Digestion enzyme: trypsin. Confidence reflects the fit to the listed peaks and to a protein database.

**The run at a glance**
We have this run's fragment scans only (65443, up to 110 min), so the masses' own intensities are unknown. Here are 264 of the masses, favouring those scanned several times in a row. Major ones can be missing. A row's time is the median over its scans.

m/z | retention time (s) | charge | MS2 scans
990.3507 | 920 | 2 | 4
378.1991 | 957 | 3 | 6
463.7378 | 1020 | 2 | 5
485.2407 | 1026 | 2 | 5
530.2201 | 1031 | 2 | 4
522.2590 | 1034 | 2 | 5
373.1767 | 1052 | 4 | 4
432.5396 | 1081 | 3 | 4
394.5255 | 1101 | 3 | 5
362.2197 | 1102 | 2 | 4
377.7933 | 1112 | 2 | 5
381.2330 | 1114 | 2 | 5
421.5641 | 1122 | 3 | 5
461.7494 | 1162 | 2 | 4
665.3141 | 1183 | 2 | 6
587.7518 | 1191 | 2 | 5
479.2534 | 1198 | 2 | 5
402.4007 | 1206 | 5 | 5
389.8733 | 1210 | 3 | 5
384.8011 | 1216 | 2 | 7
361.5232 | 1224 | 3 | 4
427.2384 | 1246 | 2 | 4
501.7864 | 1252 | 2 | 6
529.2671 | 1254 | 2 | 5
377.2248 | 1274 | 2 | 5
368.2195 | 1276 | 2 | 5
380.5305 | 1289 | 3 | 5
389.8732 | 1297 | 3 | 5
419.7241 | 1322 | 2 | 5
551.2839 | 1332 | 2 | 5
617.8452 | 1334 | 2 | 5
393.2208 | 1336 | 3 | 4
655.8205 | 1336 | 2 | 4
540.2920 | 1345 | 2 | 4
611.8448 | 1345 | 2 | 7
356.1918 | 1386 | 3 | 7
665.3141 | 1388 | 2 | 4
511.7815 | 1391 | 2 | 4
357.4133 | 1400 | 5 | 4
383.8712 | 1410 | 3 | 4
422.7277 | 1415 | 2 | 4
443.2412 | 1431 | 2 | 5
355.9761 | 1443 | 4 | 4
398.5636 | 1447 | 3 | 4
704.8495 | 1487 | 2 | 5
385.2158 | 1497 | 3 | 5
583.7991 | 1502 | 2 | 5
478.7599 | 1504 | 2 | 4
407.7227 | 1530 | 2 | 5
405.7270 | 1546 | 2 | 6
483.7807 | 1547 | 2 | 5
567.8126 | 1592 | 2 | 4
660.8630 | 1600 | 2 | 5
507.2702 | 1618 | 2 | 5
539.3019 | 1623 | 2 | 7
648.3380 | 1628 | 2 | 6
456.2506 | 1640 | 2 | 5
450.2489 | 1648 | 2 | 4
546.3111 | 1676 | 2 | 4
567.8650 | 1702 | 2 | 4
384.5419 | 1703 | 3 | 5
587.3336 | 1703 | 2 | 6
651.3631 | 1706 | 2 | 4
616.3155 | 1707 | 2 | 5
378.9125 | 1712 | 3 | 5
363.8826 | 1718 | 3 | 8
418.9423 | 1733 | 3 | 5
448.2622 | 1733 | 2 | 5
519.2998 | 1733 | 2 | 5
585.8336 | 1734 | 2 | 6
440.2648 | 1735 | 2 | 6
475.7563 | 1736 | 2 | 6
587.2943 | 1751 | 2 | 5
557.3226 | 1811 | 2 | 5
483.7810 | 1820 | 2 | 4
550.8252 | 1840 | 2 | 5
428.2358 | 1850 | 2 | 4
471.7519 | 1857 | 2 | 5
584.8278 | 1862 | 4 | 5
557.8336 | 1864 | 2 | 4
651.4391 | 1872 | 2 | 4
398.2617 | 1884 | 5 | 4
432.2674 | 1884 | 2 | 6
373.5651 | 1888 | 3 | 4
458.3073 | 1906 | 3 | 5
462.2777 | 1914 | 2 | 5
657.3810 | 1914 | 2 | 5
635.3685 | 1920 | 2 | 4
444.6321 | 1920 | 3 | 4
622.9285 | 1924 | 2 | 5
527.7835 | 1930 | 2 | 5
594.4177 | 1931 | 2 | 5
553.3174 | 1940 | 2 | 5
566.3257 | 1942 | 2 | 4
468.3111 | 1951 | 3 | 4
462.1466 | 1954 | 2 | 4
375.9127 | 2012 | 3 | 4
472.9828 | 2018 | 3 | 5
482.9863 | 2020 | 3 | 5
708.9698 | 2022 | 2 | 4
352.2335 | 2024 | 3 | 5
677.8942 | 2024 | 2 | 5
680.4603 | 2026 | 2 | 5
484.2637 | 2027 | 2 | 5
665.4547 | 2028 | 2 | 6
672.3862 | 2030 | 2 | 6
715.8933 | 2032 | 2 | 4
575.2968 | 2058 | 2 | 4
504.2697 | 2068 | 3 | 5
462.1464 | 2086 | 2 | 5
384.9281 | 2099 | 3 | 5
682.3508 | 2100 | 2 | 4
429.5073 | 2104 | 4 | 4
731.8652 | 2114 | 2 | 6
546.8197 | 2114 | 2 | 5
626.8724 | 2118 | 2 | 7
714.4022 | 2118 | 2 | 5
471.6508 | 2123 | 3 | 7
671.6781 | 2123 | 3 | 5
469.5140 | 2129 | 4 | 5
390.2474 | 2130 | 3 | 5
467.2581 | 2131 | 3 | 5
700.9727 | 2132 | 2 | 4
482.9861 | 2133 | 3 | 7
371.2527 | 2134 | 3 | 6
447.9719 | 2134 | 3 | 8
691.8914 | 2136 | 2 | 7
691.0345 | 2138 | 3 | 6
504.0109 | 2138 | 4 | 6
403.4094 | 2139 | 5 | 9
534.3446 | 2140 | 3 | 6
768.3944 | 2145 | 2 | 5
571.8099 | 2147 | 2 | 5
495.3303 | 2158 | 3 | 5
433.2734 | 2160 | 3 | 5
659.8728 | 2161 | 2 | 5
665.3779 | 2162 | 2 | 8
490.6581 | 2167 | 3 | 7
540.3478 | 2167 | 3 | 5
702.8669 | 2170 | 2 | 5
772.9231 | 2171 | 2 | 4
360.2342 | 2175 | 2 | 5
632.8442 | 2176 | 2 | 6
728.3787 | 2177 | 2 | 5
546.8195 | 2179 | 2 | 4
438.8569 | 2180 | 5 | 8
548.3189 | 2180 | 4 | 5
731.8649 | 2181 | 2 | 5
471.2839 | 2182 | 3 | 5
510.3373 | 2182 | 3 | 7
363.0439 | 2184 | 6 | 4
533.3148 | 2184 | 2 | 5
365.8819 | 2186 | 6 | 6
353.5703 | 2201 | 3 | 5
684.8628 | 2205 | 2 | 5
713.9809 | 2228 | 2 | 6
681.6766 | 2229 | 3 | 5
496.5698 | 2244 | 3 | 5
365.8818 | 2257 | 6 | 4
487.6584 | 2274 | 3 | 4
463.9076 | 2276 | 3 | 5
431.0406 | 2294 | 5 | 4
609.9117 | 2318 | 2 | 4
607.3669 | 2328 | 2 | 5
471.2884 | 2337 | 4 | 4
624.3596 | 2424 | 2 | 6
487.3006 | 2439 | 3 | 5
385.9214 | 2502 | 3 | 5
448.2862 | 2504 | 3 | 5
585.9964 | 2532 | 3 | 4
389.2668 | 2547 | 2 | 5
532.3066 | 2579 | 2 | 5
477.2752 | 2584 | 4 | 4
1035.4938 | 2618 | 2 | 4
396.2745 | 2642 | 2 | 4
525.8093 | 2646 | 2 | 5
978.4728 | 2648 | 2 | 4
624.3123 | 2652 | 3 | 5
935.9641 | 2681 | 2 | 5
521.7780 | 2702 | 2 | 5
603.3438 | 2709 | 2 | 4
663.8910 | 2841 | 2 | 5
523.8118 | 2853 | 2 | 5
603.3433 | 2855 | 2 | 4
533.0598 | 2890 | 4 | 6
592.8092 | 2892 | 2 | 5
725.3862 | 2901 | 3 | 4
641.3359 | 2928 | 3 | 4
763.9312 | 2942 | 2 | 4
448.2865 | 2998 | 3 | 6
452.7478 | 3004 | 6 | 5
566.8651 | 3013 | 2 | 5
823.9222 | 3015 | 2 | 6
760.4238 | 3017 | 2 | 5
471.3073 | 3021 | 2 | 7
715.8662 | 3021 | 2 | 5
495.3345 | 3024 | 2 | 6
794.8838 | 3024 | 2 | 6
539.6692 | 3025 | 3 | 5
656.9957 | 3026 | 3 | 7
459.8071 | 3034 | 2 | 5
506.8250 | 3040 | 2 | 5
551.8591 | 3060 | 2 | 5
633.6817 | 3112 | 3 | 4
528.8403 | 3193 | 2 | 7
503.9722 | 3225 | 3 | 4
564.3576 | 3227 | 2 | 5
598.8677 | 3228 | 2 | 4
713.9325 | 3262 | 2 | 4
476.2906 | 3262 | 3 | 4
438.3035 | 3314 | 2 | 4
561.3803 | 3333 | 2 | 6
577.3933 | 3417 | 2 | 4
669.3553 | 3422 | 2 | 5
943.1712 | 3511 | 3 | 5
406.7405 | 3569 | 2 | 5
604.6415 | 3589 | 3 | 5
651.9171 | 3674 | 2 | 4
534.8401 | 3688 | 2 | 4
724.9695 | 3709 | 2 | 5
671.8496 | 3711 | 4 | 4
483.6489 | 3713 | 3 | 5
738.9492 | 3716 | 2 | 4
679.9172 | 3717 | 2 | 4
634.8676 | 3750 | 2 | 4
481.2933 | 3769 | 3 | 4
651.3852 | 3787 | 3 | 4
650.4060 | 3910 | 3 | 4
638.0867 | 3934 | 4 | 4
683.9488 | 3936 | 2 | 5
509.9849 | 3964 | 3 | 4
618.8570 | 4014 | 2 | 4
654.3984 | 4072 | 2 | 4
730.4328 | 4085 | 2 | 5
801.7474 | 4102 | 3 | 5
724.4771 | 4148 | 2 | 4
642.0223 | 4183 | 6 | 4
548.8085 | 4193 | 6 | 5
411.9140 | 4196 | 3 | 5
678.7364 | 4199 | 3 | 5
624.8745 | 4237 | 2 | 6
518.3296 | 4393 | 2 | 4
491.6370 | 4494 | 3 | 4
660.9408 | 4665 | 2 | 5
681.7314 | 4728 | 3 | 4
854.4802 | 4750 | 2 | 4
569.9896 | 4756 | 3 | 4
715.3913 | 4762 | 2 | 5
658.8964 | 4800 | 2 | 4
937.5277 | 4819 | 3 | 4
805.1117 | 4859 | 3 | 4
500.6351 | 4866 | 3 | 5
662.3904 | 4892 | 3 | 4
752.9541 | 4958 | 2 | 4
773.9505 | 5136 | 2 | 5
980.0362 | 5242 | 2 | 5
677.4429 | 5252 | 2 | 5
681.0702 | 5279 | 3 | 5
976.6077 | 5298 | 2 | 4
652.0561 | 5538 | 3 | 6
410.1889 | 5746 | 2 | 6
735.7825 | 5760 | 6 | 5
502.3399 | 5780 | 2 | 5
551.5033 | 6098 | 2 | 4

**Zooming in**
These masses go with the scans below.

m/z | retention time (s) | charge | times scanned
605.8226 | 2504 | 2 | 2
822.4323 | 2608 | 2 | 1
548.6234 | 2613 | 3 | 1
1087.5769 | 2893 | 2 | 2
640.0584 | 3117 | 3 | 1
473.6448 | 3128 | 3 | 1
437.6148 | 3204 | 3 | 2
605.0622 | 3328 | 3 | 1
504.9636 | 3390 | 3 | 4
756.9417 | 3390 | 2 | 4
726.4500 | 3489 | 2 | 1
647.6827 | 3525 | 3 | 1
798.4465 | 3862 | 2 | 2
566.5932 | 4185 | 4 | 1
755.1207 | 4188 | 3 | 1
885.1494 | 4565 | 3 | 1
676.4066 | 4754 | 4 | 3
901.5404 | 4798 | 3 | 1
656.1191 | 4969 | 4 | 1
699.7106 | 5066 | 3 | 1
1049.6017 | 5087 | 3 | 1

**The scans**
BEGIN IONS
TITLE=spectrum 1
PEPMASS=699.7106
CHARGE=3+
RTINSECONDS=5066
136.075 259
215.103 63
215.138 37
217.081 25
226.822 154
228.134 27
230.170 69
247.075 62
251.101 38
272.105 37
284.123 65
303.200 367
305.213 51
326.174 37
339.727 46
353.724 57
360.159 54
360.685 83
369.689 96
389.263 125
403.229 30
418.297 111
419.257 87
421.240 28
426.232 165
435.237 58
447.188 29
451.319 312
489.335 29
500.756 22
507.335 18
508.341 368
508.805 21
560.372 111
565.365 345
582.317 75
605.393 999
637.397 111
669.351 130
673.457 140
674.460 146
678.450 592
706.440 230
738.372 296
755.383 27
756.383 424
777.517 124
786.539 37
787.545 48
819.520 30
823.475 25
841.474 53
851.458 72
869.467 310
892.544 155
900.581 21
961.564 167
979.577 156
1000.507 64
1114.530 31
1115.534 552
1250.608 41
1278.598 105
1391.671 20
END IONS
Top candidate: [TMTpro]-NYSSIMDYLTPGK[TMTpro]
Certainty: 99%
What each peak is: {"y3": 605.39, "b7": 1115.53, "b4": 756.38, "y2": 508.34, "y3^2": 303.20, "y1": 451.32, "b5": 869.47, "b4-18": 738.37, "immonium Y": 136.08, "y4": 706.44, "b3": 669.35, "b8": 1278.60, "b1": 419.26, "b2": 582.32, "b5-18": 851.46, "b6": 1000.51, "internal MD": 247.08, "y4^2": 353.72, "internal IMD": 360.16, "a5": 841.47, "tag ion": 305.21, "a8": 1250.61, "internal YS": 251.10, "internal LT": 215.14, "y5": 819.52, "internal SIMD": 447.19, "b9": 1391.67}

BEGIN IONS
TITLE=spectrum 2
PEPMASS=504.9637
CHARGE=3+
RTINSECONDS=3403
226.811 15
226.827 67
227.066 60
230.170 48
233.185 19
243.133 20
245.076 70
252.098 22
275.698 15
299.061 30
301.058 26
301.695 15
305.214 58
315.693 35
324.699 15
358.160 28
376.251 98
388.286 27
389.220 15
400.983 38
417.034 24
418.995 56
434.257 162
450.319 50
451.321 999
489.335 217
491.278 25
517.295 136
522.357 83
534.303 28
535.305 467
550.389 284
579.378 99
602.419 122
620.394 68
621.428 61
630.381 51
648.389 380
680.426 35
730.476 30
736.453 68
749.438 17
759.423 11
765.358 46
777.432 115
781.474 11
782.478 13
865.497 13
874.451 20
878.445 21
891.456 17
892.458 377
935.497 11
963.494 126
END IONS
Top candidate: [TMTpro]-ETLEDAVK[TMTpro]
Certainty: 99%
What each peak is: {"y1": 451.32, "b2": 535.31, "b3": 648.39, "b5": 892.46, "y2": 550.39, "b1": 434.26, "b2-18": 517.30, "b6": 963.49, "b4": 777.43, "internal ED": 245.08, "a3": 620.39, "y4": 736.45, "y3": 621.43, "internal ED-18": 227.07, "tag ion": 305.21, "b3-18": 630.38, "internal LED": 358.16, "internal LE": 243.13, "b5-18": 874.45, "a4": 749.44, "y2^2": 275.70, "y5": 865.50, "a6": 935.50, "b4-18": 759.42}

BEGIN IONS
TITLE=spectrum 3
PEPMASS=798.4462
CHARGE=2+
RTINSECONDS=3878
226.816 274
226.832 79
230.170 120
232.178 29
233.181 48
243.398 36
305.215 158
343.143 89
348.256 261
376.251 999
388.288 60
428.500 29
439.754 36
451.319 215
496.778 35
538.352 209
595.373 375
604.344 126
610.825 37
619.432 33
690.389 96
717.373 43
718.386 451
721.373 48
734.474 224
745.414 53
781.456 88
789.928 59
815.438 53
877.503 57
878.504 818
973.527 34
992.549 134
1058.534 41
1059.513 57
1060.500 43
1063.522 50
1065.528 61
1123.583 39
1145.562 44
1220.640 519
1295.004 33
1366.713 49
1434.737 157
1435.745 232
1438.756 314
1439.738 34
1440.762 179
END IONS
Top candidate: [TMTpro]-APMNPWGSK[TMTpro]
Certainty: 99%
What each peak is: {"b1": 376.25, "y5": 878.50, "y8": 1220.64, "b4": 718.39, "y3": 595.37, "a1": 348.26, "y1": 451.32, "y2": 538.35, "tag ion": 305.22, "y6": 992.55, "b3": 604.34, "a4": 690.39, "internal PMN": 343.14, "y4": 781.46, "precursor-17^2": 789.93, "b5": 815.44, "b8": 1145.56, "b7": 1058.53, "y7": 1123.58, "y8^2": 610.83, "y5^2": 439.75, "y6^2": 496.78}

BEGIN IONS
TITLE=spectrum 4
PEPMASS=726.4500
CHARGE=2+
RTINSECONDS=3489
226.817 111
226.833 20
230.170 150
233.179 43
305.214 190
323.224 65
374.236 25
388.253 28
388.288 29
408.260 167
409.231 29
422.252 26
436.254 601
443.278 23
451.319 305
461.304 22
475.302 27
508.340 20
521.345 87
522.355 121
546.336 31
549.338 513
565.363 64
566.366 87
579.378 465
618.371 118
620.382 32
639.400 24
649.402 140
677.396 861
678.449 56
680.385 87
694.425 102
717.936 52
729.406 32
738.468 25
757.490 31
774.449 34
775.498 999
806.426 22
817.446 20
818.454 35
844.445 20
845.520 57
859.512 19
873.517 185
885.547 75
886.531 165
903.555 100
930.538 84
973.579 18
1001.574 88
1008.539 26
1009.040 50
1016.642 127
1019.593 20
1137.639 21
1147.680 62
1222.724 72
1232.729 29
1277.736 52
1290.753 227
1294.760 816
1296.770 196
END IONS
Top candidate: [TMTpro]-MIQPVGAK[TMTpro]
Certainty: 99%
What each peak is: {"y5": 775.50, "b3": 677.40, "b1": 436.25, "b2": 549.34, "y3": 579.38, "y1": 451.32, "tag ion": 305.21, "b5": 873.52, "a1": 408.26, "y6-17": 886.53, "a3": 649.40, "y7": 1016.64, "y2": 522.36, "y6": 903.56, "b7": 1001.57, "a2": 521.35, "b6": 930.54, "a5": 845.52, "y4": 678.45, "precursor-17^2": 717.94, "b4": 774.45, "y5^2": 388.25, "a7": 973.58}

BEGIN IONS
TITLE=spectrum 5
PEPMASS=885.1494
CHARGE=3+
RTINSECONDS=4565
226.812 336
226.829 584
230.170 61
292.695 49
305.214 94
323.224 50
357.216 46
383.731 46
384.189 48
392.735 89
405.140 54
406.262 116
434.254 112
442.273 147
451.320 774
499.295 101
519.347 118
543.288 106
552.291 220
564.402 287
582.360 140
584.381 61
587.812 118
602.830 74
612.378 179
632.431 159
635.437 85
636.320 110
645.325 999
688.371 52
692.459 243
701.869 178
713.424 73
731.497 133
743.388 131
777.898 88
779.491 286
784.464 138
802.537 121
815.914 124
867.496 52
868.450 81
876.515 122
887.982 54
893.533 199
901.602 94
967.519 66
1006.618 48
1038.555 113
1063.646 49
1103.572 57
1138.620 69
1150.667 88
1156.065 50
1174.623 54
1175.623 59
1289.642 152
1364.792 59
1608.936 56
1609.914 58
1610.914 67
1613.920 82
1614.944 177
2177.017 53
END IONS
Top candidate: [TMTpro]-HGITATW[Dioxidation]ADLTSGLNSGAIK[TMTpro]
Certainty: 90%
What each peak is: {"b9^2": 645.33, "y1": 451.32, "y2": 564.40, "y5": 779.49, "y4": 692.46, "b7^2": 552.29, "y6": 893.53, "b3": 612.38, "b10^2": 701.87, "b9": 1289.64, "b1": 442.27, "b5": 784.46, "b11-18^2": 743.39, "y6-17": 876.52, "b8^2": 587.81, "b6-18^2": 434.25, "b9-18^2": 636.32, "b7-18^2": 543.29, "b2": 499.30, "tag ion": 305.21, "b5^2": 392.74, "y9": 1150.67, "y3": 635.44, "b4": 713.42, "a3": 584.38, "b8+i": 1175.62, "y11": 1364.79, "b7": 1103.57, "internal W[Dioxidation]AD": 405.14, "b8": 1174.62, "b6-18": 867.50, "y8": 1063.65, "y7": 1006.62, "b4^2": 357.22, "b5-18^2": 383.73}

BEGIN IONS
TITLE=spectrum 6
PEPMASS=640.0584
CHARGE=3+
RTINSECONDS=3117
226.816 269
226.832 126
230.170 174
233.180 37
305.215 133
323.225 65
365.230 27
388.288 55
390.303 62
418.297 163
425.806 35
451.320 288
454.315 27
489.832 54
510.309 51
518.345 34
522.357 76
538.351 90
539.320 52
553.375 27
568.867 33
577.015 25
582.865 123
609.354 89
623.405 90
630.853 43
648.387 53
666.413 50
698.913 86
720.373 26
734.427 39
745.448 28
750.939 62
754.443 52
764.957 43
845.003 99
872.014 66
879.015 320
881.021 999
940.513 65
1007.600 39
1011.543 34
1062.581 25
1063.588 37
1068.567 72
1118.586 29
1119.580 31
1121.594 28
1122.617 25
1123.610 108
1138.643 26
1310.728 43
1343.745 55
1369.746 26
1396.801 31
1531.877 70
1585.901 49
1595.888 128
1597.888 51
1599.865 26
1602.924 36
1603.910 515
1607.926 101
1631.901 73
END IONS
Top candidate: [TMTpro]-IK[TMTpro]GAGEMTAK[TMTpro]
Certainty: 99%
What each peak is: {"y1": 451.32, "b1": 418.30, "tag ion": 305.22, "b6^2": 582.87, "y3": 623.41, "b8^2": 698.91, "y2": 522.36, "y8": 1068.57, "y6": 940.51, "y9^2": 750.94, "a1": 390.30, "b4^2": 489.83, "b7^2": 648.39, "y4": 754.44, "b9^2": 734.43, "b2^2": 425.81, "y7": 1011.54, "b5^2": 518.35, "b8": 1396.80, "b3^2": 454.32}

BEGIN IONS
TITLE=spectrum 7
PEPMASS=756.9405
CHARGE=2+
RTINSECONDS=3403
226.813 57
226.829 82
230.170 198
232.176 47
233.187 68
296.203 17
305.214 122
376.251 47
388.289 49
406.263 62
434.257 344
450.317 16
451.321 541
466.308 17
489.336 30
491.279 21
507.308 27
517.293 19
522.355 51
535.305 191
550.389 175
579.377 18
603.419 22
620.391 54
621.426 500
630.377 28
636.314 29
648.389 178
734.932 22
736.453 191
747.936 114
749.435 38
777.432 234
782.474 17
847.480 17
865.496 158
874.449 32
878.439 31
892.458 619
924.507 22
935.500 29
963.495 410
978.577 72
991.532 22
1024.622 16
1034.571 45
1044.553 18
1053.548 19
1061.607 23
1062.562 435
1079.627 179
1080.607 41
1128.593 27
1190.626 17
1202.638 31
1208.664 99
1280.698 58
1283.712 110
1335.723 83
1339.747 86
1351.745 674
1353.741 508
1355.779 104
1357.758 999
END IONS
The same neutral mass as scan 2, at another charge and at about the same time. Shared peaks include scan 2's b4, b5, b6, y1, y2, y3, y4 and y5.
Top candidate: [TMTpro]-ETLEDAVK[TMTpro]
Certainty: 99%
What each peak is: {"b5": 892.46, "y1": 451.32, "y3": 621.43, "b7": 1062.56, "b6": 963.50, "b1": 434.26, "b4": 777.43, "y4": 736.45, "b2": 535.31, "y7": 1079.63, "b3": 648.39, "y2": 550.39, "y5": 865.50, "tag ion": 305.21, "precursor-18^2": 747.94, "y6": 978.58, "a1": 406.26, "a3": 620.39, "a7": 1034.57, "a4": 749.44, "b5-18": 874.45, "a6": 935.50, "b3-18": 630.38, "a2": 507.31, "y7-18": 1061.61, "y3-18": 603.42, "b2-18": 517.29, "b7-18": 1044.55, "y5-18": 847.48}

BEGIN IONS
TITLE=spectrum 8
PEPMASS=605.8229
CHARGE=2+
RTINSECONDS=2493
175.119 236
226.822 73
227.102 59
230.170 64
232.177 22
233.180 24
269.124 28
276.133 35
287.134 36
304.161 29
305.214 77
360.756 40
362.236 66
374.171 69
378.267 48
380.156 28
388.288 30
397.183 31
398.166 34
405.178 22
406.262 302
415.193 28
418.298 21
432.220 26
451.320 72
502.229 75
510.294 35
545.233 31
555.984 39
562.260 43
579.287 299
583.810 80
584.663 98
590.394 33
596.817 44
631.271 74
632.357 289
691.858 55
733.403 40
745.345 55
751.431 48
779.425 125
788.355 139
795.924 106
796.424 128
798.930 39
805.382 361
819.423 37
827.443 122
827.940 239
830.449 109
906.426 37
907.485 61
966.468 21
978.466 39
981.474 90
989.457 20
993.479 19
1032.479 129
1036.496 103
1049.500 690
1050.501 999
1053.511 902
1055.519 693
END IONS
Top candidate: [TMTpro]-TPEFQER
Certainty: 98%
What each peak is: {"y6": 805.38, "b1": 406.26, "y4": 579.29, "b3": 632.36, "y1": 175.12, "y6-17": 788.36, "b4": 779.43, "tag ion": 305.21, "internal PEFQ": 502.23, "internal PEFQE": 631.27, "internal PEF": 374.17, "b5": 907.49, "a1": 378.27, "a4": 751.43, "precursor-18^2": 596.82, "y4-17": 562.26, "y2-17": 287.13, "y2": 304.16, "y3-17": 415.19, "y3": 432.22, "internal EFQ": 405.18}

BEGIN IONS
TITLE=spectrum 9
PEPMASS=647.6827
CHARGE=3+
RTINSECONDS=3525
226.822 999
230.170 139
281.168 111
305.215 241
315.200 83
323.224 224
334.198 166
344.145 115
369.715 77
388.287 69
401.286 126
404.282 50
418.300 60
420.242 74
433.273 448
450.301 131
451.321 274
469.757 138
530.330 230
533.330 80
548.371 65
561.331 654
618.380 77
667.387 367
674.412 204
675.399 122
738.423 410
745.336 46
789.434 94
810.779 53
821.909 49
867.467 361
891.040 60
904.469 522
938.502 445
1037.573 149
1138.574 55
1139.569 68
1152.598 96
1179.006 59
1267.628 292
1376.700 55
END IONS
Top candidate: [TMTpro]-QQLN[Deamidated]DVAEAHELLR
Certainty: 98%
What each peak is: {"b2": 561.33, "b5": 904.47, "b1": 433.27, "y8": 938.50, "y6": 738.42, "y5": 667.39, "y7": 867.47, "y11": 1267.63, "tag ion": 305.22, "y4": 530.33, "b3": 674.41, "y5^2": 334.20, "y9": 1037.57, "y8^2": 469.76, "y3": 401.29, "internal LN[Deamidated]D": 344.15, "y10": 1152.60, "b4": 789.43, "a2": 533.33, "y6^2": 369.72}

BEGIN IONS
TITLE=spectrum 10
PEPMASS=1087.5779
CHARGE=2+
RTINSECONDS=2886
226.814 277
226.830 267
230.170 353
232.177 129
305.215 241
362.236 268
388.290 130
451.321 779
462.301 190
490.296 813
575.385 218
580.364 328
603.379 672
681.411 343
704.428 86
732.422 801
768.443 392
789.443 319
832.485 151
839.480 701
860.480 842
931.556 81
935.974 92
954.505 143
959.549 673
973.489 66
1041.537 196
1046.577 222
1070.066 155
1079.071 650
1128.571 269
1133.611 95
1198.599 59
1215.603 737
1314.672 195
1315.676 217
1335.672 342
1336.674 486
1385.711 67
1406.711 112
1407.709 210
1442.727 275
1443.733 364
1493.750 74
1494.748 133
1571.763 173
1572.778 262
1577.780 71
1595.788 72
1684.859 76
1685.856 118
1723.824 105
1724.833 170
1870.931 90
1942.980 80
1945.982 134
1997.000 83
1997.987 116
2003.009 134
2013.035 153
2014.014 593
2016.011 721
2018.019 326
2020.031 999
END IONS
Top candidate: [TMTpro]-GQIEGAVSSSDASTEK[TMTpro]
Certainty: 99%
What each peak is: {"b6": 860.48, "b2": 490.30, "b4": 732.42, "y1": 451.32, "y9": 1215.60, "y5": 839.48, "b7": 959.55, "b3": 603.38, "precursor-17^2": 1079.07, "b11+i": 1336.67, "y4": 768.44, "y12+i": 1443.73, "y3": 681.41, "b11": 1335.67, "y2": 580.36, "b5": 789.44, "y12": 1442.73, "y8": 1128.57, "b1": 362.24, "y13+i": 1572.78, "tag ion": 305.22, "b8": 1046.58, "a3": 575.39, "y10+i": 1315.68, "y7": 1041.54, "y10": 1314.67, "a2": 462.30, "y13": 1571.76, "b15+i": 1724.83, "a6": 832.49, "y6": 954.51, "b13+i": 1494.75, "y14+i": 1685.86, "b12": 1406.71, "b15": 1723.82, "b9": 1133.61, "a4": 704.43, "a7": 931.56, "y14": 1684.86, "b13": 1493.75, "y11": 1385.71}

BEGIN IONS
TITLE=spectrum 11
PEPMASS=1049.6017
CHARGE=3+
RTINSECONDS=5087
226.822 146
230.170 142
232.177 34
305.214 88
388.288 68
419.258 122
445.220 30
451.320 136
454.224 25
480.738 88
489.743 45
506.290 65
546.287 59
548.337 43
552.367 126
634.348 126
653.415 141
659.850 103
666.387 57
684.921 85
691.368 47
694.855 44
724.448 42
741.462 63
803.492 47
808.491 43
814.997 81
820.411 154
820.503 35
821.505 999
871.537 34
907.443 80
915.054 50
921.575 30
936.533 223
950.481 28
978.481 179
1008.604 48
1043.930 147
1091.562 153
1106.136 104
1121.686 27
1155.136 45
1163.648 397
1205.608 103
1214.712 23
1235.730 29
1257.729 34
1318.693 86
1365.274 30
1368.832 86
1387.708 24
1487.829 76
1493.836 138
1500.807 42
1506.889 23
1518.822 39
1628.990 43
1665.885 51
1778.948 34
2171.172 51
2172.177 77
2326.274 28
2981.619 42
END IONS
Top candidate: [TMTpro]-NSQGESALNLSLFLK[TMTpro]DPATTK[TMTpro]
Certainty: 99%
What each peak is: {"y5": 821.51, "b16^2": 1163.65, "y6": 936.53, "b7": 978.48, "b5": 820.41, "b8": 1091.56, "precursor-17^3": 1043.93, "y3": 653.42, "y1": 451.32, "y2": 552.37, "b3": 634.35, "b1": 419.26, "b15^2": 1106.14, "b9": 1205.61, "tag ion": 305.21, "b10": 1318.69, "y7": 1368.83, "y7^2": 684.92, "y9^2": 815.00, "b6": 907.44, "b2": 506.29, "y8^2": 741.46, "b13": 1665.89, "y11^2": 915.05, "y5-18": 803.49, "b4": 691.37, "b16-17^2": 1155.14, "internal K[TMTpro]D": 548.34, "internal FLK[TMTpro]D": 808.49, "y9": 1628.99, "b12-18": 1500.81, "y4": 724.45, "b14": 1778.95, "y10^2": 871.54, "a7": 950.48, "b16": 2326.27, "b11-18": 1387.71}

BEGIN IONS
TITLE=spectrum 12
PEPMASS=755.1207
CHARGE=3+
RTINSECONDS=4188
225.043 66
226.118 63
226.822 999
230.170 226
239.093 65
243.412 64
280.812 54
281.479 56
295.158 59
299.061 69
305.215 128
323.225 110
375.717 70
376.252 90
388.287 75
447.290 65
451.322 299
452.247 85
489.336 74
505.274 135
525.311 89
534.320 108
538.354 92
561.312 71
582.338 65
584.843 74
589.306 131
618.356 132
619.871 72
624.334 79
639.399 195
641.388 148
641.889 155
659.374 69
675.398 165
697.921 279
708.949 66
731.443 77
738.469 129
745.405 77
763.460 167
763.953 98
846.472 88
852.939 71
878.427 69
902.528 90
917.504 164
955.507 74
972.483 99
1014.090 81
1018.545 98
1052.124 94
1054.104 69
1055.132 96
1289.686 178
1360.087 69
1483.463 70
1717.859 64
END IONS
Top candidate: [TMTpro]-NTK[TMTpro]DTILMVTSK[TMTpro]
Certainty: 99%
What each peak is: {"y1": 451.32, "b7^2": 697.92, "y3": 639.40, "b8^2": 763.46, "b6^2+i": 641.89, "b6^2": 641.39, "y4": 738.47, "tag ion": 305.22, "b4^2": 534.32, "y2": 538.35, "b4-18^2": 525.31, "b5^2": 584.84}

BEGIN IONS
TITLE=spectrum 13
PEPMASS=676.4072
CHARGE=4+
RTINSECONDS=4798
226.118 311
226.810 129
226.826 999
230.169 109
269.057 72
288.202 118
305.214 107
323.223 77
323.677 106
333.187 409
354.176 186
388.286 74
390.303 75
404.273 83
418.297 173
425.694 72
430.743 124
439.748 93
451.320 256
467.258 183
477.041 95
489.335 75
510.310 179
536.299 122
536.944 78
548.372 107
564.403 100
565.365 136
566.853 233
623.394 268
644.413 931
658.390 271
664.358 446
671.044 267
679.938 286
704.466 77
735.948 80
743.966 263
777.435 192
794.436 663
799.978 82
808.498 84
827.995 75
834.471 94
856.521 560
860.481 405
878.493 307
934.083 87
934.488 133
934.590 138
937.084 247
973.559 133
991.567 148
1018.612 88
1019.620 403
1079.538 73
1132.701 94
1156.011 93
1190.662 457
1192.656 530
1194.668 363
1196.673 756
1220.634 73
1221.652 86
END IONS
Top candidate: [TMTpro]-SGSQLTIPQQLILPDTVRK[TMTpro]
Certainty: 99%
What each peak is: {"y12^2": 856.52, "b4": 664.36, "b6-18": 860.48, "y6": 1019.62, "b6": 878.49, "y9^2": 679.94, "y8^2": 623.39, "y10^2": 743.97, "y1": 451.32, "y7^2": 566.85, "b5": 777.44, "internal PQQ": 354.18, "internal IPQQ": 467.26, "y6^2": 510.31, "b7": 991.57, "b7-18": 973.56, "b3": 536.30, "tag ion": 305.21, "y7": 1132.70, "y4^2": 404.27}

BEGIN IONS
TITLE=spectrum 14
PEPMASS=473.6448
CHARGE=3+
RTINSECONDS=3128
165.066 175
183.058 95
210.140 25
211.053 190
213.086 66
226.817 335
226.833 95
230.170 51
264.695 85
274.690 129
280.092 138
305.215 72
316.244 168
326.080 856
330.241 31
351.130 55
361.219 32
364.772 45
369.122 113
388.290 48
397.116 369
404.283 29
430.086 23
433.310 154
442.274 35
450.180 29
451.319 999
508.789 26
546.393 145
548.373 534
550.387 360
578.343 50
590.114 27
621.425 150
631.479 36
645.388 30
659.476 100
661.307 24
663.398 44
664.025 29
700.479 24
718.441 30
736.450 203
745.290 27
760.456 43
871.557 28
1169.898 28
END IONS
Top candidate: K[TMTpro]ILPDPK[TMTpro]
Certainty: 65%
Close rivals: [TMTpro]-KILPDPK[TMTpro] 15%
The peaks do not settle the modification site.
What each peak is (best match): {"y1": 451.32, "y2": 548.37, "y1-18": 433.31, "b2": 546.39, "y2^2": 274.69, "b3": 659.48, "b2-18^2": 264.70, "tag ion": 305.22, "y3": 663.40, "y4": 760.46, "a3": 631.48, "b3^2": 330.24, "y3-18": 645.39, "b5": 871.56}

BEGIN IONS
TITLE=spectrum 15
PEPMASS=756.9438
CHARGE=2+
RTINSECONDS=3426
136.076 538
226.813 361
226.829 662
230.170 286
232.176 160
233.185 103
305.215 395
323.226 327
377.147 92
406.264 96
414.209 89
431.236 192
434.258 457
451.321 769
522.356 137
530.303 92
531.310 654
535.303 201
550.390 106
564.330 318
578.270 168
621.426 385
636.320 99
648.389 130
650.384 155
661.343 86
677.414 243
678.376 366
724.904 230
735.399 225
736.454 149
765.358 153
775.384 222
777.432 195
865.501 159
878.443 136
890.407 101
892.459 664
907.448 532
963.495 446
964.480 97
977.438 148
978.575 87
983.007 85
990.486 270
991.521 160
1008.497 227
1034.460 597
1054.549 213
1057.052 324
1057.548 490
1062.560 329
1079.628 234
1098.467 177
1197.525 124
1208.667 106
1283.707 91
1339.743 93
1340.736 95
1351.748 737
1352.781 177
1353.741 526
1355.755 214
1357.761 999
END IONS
The same neutral mass as scan 2, at another charge and at about the same time. The peaks in common include scan 2's b4, b5, b6, y1, y2, y3, y4 and y5.
Top candidate: [TMTpro]-ETLEDAVK[TMTpro]
Certainty: 99%
What each peak is: {"y1": 451.32, "b5": 892.46, "y7-18^2": 531.31, "b1": 434.26, "b6": 963.50, "tag ion": 305.22, "y3": 621.43, "b7": 1062.56, "y7": 1079.63, "b2": 535.30, "b4": 777.43, "y5": 865.50, "y4": 736.45, "b3": 648.39, "y2": 550.39, "a1": 406.26, "y6": 978.58}

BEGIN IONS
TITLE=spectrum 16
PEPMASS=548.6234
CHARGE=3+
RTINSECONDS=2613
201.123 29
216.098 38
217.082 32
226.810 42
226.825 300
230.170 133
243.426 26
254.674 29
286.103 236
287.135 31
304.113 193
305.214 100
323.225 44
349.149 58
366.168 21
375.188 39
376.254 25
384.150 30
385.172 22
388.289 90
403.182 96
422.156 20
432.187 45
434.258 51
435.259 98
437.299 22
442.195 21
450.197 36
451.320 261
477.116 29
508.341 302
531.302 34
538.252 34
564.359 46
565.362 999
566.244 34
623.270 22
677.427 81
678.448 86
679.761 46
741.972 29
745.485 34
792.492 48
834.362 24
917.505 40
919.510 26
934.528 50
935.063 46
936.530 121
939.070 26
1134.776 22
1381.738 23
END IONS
Top candidate: SSEVYGQTNIGGK[TMTpro]
Certainty: 99%
What each peak is: {"y3": 565.36, "y2": 508.34, "y1": 451.32, "b3-18": 286.10, "b3": 304.11, "tag ion": 305.21, "b4": 403.18, "y4": 678.45, "internal YGQ": 349.15, "y5": 792.49, "a4": 375.19, "internal TN": 216.10, "internal YGQT": 450.20, "y8-17^2": 531.30, "b5": 566.24, "a5": 538.25, "internal SE": 217.08, "internal GQT": 287.14, "y2^2": 254.67, "b8-18": 834.36, "b4-18": 385.17, "b6": 623.27}

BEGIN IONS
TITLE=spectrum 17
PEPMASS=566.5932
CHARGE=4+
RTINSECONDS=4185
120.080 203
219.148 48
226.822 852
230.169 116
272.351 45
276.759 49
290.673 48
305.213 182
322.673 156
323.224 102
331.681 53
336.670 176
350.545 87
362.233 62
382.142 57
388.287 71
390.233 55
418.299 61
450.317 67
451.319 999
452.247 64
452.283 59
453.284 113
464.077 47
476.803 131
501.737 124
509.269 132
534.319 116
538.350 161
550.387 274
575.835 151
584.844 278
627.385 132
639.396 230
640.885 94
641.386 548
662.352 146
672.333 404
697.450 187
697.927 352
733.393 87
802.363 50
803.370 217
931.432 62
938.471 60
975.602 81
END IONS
The same neutral mass as scan 12, in a different charge state and at about the same time. Shared peaks include that scan's b4^2, b5^2, b6^2, b7^2, y1, y2 and y3.
Top candidate: [TMTpro]-NTK[TMTpro]DTILMVTSK[TMTpro]
Certainty: 99%
What each peak is: {"y1": 451.32, "b6^2": 641.39, "b7^2": 697.93, "b5^2": 584.84, "y3": 639.40, "tag ion": 305.21, "y2": 538.35, "b5-18^2": 575.84, "b3^2": 476.80, "b4^2": 534.32}
Looks chimeric with: [TMTpro]-M[Oxidation]GYMQAFVK[TMTpro]/3 at m/z 566.98, with b2 509.27, y2 550.39, b3 672.33, y3 697.45, b4 803.37, b5 931.43

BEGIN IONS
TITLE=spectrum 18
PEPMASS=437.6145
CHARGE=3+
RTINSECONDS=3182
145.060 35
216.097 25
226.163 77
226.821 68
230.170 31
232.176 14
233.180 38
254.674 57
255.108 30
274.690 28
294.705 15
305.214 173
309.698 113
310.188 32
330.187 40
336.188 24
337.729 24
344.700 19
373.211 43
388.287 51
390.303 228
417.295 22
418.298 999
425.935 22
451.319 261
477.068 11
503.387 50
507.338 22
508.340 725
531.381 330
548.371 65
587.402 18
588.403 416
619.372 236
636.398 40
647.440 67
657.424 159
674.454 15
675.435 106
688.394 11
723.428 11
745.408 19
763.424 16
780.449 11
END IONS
Top candidate: [TMTpro]-LIGSQGK[TMTpro]
Certainty: 99%
What each peak is: {"b1": 418.30, "y2": 508.34, "b3": 588.40, "b2": 531.38, "y1": 451.32, "y3-17": 619.37, "a1": 390.30, "tag ion": 305.21, "b4-18": 657.42, "b4": 675.44, "y1^2": 226.16, "a4": 647.44, "y2^2": 254.67, "a2": 503.39, "y3": 636.40, "internal GS": 145.06, "y3-17^2": 310.19, "internal SQ": 216.10, "y5-17": 763.42, "y4": 723.43, "y5": 780.45}

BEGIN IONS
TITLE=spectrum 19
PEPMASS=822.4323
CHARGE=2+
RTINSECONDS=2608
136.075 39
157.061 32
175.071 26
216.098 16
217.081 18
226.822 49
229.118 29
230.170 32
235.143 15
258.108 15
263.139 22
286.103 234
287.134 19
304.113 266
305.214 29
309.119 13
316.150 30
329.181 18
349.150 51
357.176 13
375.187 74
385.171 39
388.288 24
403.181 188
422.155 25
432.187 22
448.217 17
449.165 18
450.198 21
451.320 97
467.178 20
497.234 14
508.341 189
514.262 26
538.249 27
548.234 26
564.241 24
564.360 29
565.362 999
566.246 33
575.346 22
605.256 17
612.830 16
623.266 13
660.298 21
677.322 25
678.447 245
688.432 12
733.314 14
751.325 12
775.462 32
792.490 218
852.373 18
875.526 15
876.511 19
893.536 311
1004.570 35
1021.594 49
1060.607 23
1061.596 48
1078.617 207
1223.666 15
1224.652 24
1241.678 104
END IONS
The same neutral mass as scan 16, in a different charge state and at about the same time. The peaks in common include that scan's b4, b5, b6, y1, y2, y3, y4 and y5.
Top candidate: SSEVYGQTNIGGK[TMTpro]
Certainty: 99%
What each peak is: {"y3": 565.36, "y6": 893.54, "b3": 304.11, "y4": 678.45, "b3-18": 286.10, "y5": 792.49, "y8": 1078.62, "y2": 508.34, "b4": 403.18, "y9": 1241.68, "y1": 451.32, "a4": 375.19, "internal YGQ": 349.15, "y7": 1021.59, "y8-17": 1061.60, "b4-18": 385.17, "immonium Y": 136.08, "y7-17": 1004.57, "b5": 566.25, "b2-18": 157.06, "y5-17": 775.46, "internal SEV": 316.15, "internal EV": 229.12, "tag ion": 305.21, "a5": 538.25, "b2": 175.07, "b5-18": 548.23, "y9-17": 1224.65, "y8-18": 1060.61, "internal VY": 263.14, "internal YGQT": 450.20, "y6-17": 876.51, "internal GQT": 287.13, "internal TNI": 329.18, "internal SE": 217.08, "b8": 852.37, "b6-18": 605.26, "internal VYGQ": 448.22, "internal TN": 216.10, "y9-17^2": 612.83, "internal VY-28": 235.14, "y9-18": 1223.67, "y6-18": 875.53, "b7-18": 733.31, "b6": 623.27, "b7": 751.33}

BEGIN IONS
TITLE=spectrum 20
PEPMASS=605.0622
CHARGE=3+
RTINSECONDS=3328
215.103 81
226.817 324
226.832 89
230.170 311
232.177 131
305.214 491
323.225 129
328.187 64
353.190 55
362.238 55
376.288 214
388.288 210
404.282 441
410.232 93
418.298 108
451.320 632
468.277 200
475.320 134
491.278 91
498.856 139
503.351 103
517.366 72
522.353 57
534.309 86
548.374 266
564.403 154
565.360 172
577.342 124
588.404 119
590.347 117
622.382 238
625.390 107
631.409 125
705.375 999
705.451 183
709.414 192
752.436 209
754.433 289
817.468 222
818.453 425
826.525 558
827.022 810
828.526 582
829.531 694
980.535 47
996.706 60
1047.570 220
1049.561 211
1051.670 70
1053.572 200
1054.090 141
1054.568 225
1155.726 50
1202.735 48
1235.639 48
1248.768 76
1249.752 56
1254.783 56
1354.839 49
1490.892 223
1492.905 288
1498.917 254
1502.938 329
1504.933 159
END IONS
Top candidate: [TMTpro]-VVQADK[TMTpro]LK[TMTpro]
Certainty: 90%
What each peak is: {"y1": 451.32, "tag ion": 305.21, "b1": 404.28, "b5": 817.47, "a1": 376.29, "y7^2": 705.45, "y2": 564.40, "y3^2": 498.86, "b3": 631.41, "b6^2": 625.39, "b2": 503.35, "y3": 996.71}

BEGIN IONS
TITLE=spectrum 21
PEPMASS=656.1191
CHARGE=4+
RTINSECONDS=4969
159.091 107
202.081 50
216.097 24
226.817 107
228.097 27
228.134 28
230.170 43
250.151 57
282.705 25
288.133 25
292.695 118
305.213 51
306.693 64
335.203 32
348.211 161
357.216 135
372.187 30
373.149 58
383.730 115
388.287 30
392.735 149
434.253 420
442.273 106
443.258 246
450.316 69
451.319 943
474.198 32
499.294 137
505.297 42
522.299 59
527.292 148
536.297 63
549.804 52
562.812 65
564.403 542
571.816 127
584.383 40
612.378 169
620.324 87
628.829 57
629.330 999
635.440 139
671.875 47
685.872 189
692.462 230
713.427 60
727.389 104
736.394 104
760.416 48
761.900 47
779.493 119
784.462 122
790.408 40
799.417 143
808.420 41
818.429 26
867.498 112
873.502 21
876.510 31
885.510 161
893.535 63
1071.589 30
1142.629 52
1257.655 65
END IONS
Relative to scan 5, this peptide measures about 31.98 Da lighter. Recurring here: that scan's b5, b5^2, y1, y2, y3, y4, y5 and y6. Moved by the same mass, divided by the ion's charge: scan 5's b7 to 1071.59, b7^2 to 536.30, b8 to 1142.63, b8^2 to 571.82, b9 to 1257.66.
Top candidate: [TMTpro]-HGITATWADLTSGLNSGAIK[TMTpro]
Certainty: 99%
What each peak is: {"b9^2": 629.33, "y1": 451.32, "y2": 564.40, "b6-18^2": 434.25, "b6^2": 443.26, "y4": 692.46, "b10^2": 685.87, "b3": 612.38, "b4-18^2": 348.21, "b6": 885.51, "b5^2": 392.74, "b7-18^2": 527.29, "b13-18^2": 799.42, "y3": 635.44, "b2": 499.29, "b4^2": 357.22, "b8^2": 571.82, "b5": 784.46, "y5": 779.49, "b5-18^2": 383.73, "b6-18": 867.50, "immonium W": 159.09, "b1": 442.27, "b11^2": 736.39, "b11-18^2": 727.39, "b9-18^2": 620.32, "b8-18^2": 562.81, "b9": 1257.66, "b3^2": 306.69, "y6": 893.54, "b7^2": 536.30, "b4": 713.43, "internal WAD": 373.15, "b2^2": 250.15, "b8": 1142.63, "tag ion": 305.21, "internal NS": 202.08, "b13^2": 808.42, "a3": 584.38, "internal TWAD": 474.20, "y6-17": 876.51, "internal SGLN": 372.19, "b7": 1071.59, "internal LN": 228.13, "y2^2": 282.71, "internal TW": 288.13, "internal SGA": 216.10}

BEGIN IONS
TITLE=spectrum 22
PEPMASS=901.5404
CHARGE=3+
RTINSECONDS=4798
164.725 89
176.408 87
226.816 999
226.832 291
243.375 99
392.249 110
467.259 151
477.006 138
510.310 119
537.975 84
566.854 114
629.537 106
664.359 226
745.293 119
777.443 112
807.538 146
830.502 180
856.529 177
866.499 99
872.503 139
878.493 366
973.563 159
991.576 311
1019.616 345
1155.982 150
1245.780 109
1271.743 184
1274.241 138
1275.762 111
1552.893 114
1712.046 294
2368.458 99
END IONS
Same neutral mass as scan 13, in a different charge state and at about the same time. The peaks in common include that scan's b4, b5, b6, b7, y6, y6^2, y7^2 and y12^2.
Top candidate: [TMTpro]-SGSQLTIPQQLILPDTVRK[TMTpro]
Certainty: 99%
What each peak is: {"b6": 878.49, "y6": 1019.62, "b7": 991.58, "y12": 1712.05, "b4": 664.36, "y12^2": 856.53, "b7-18": 973.56, "internal IPQQ": 467.26, "y4": 807.54, "y6^2": 510.31, "b12-18": 1552.89, "y7^2": 566.85, "b5": 777.44, "b1": 392.25, "y8": 1245.78}

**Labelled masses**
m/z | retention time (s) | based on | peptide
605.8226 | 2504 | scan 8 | [TMTpro]-TPEFQER
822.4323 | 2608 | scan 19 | SSEVYGQTNIGGK[TMTpro]
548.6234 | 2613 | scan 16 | SSEVYGQTNIGGK[TMTpro]
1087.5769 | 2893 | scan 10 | [TMTpro]-GQIEGAVSSSDASTEK[TMTpro]
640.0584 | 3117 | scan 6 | [TMTpro]-IK[TMTpro]GAGEMTAK[TMTpro]
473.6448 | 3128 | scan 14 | K[TMTpro]ILPDPK[TMTpro] (uncertain)
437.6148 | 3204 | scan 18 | [TMTpro]-LIGSQGK[TMTpro]
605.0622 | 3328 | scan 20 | [TMTpro]-VVQADK[TMTpro]LK[TMTpro]
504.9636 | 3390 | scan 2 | [TMTpro]-ETLEDAVK[TMTpro]
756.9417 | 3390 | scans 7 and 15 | [TMTpro]-ETLEDAVK[TMTpro]
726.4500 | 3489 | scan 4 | [TMTpro]-MIQPVGAK[TMTpro]
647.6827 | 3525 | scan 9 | [TMTpro]-QQLN[Deamidated]DVAEAHELLR
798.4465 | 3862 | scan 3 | [TMTpro]-APMNPWGSK[TMTpro]
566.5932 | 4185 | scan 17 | [TMTpro]-NTK[TMTpro]DTILMVTSK[TMTpro]
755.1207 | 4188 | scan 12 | [TMTpro]-NTK[TMTpro]DTILMVTSK[TMTpro]
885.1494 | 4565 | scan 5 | [TMTpro]-HGITATW[Dioxidation]ADLTSGLNSGAIK[TMTpro]
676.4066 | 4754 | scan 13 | [TMTpro]-SGSQLTIPQQLILPDTVRK[TMTpro]
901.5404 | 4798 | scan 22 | [TMTpro]-SGSQLTIPQQLILPDTVRK[TMTpro]
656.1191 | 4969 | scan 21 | [TMTpro]-HGITATWADLTSGLNSGAIK[TMTpro]
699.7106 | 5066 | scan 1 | [TMTpro]-NYSSIMDYLTPGK[TMTpro]
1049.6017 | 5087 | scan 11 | [TMTpro]-NSQGESALNLSLFLK[TMTpro]DPATTK[TMTpro]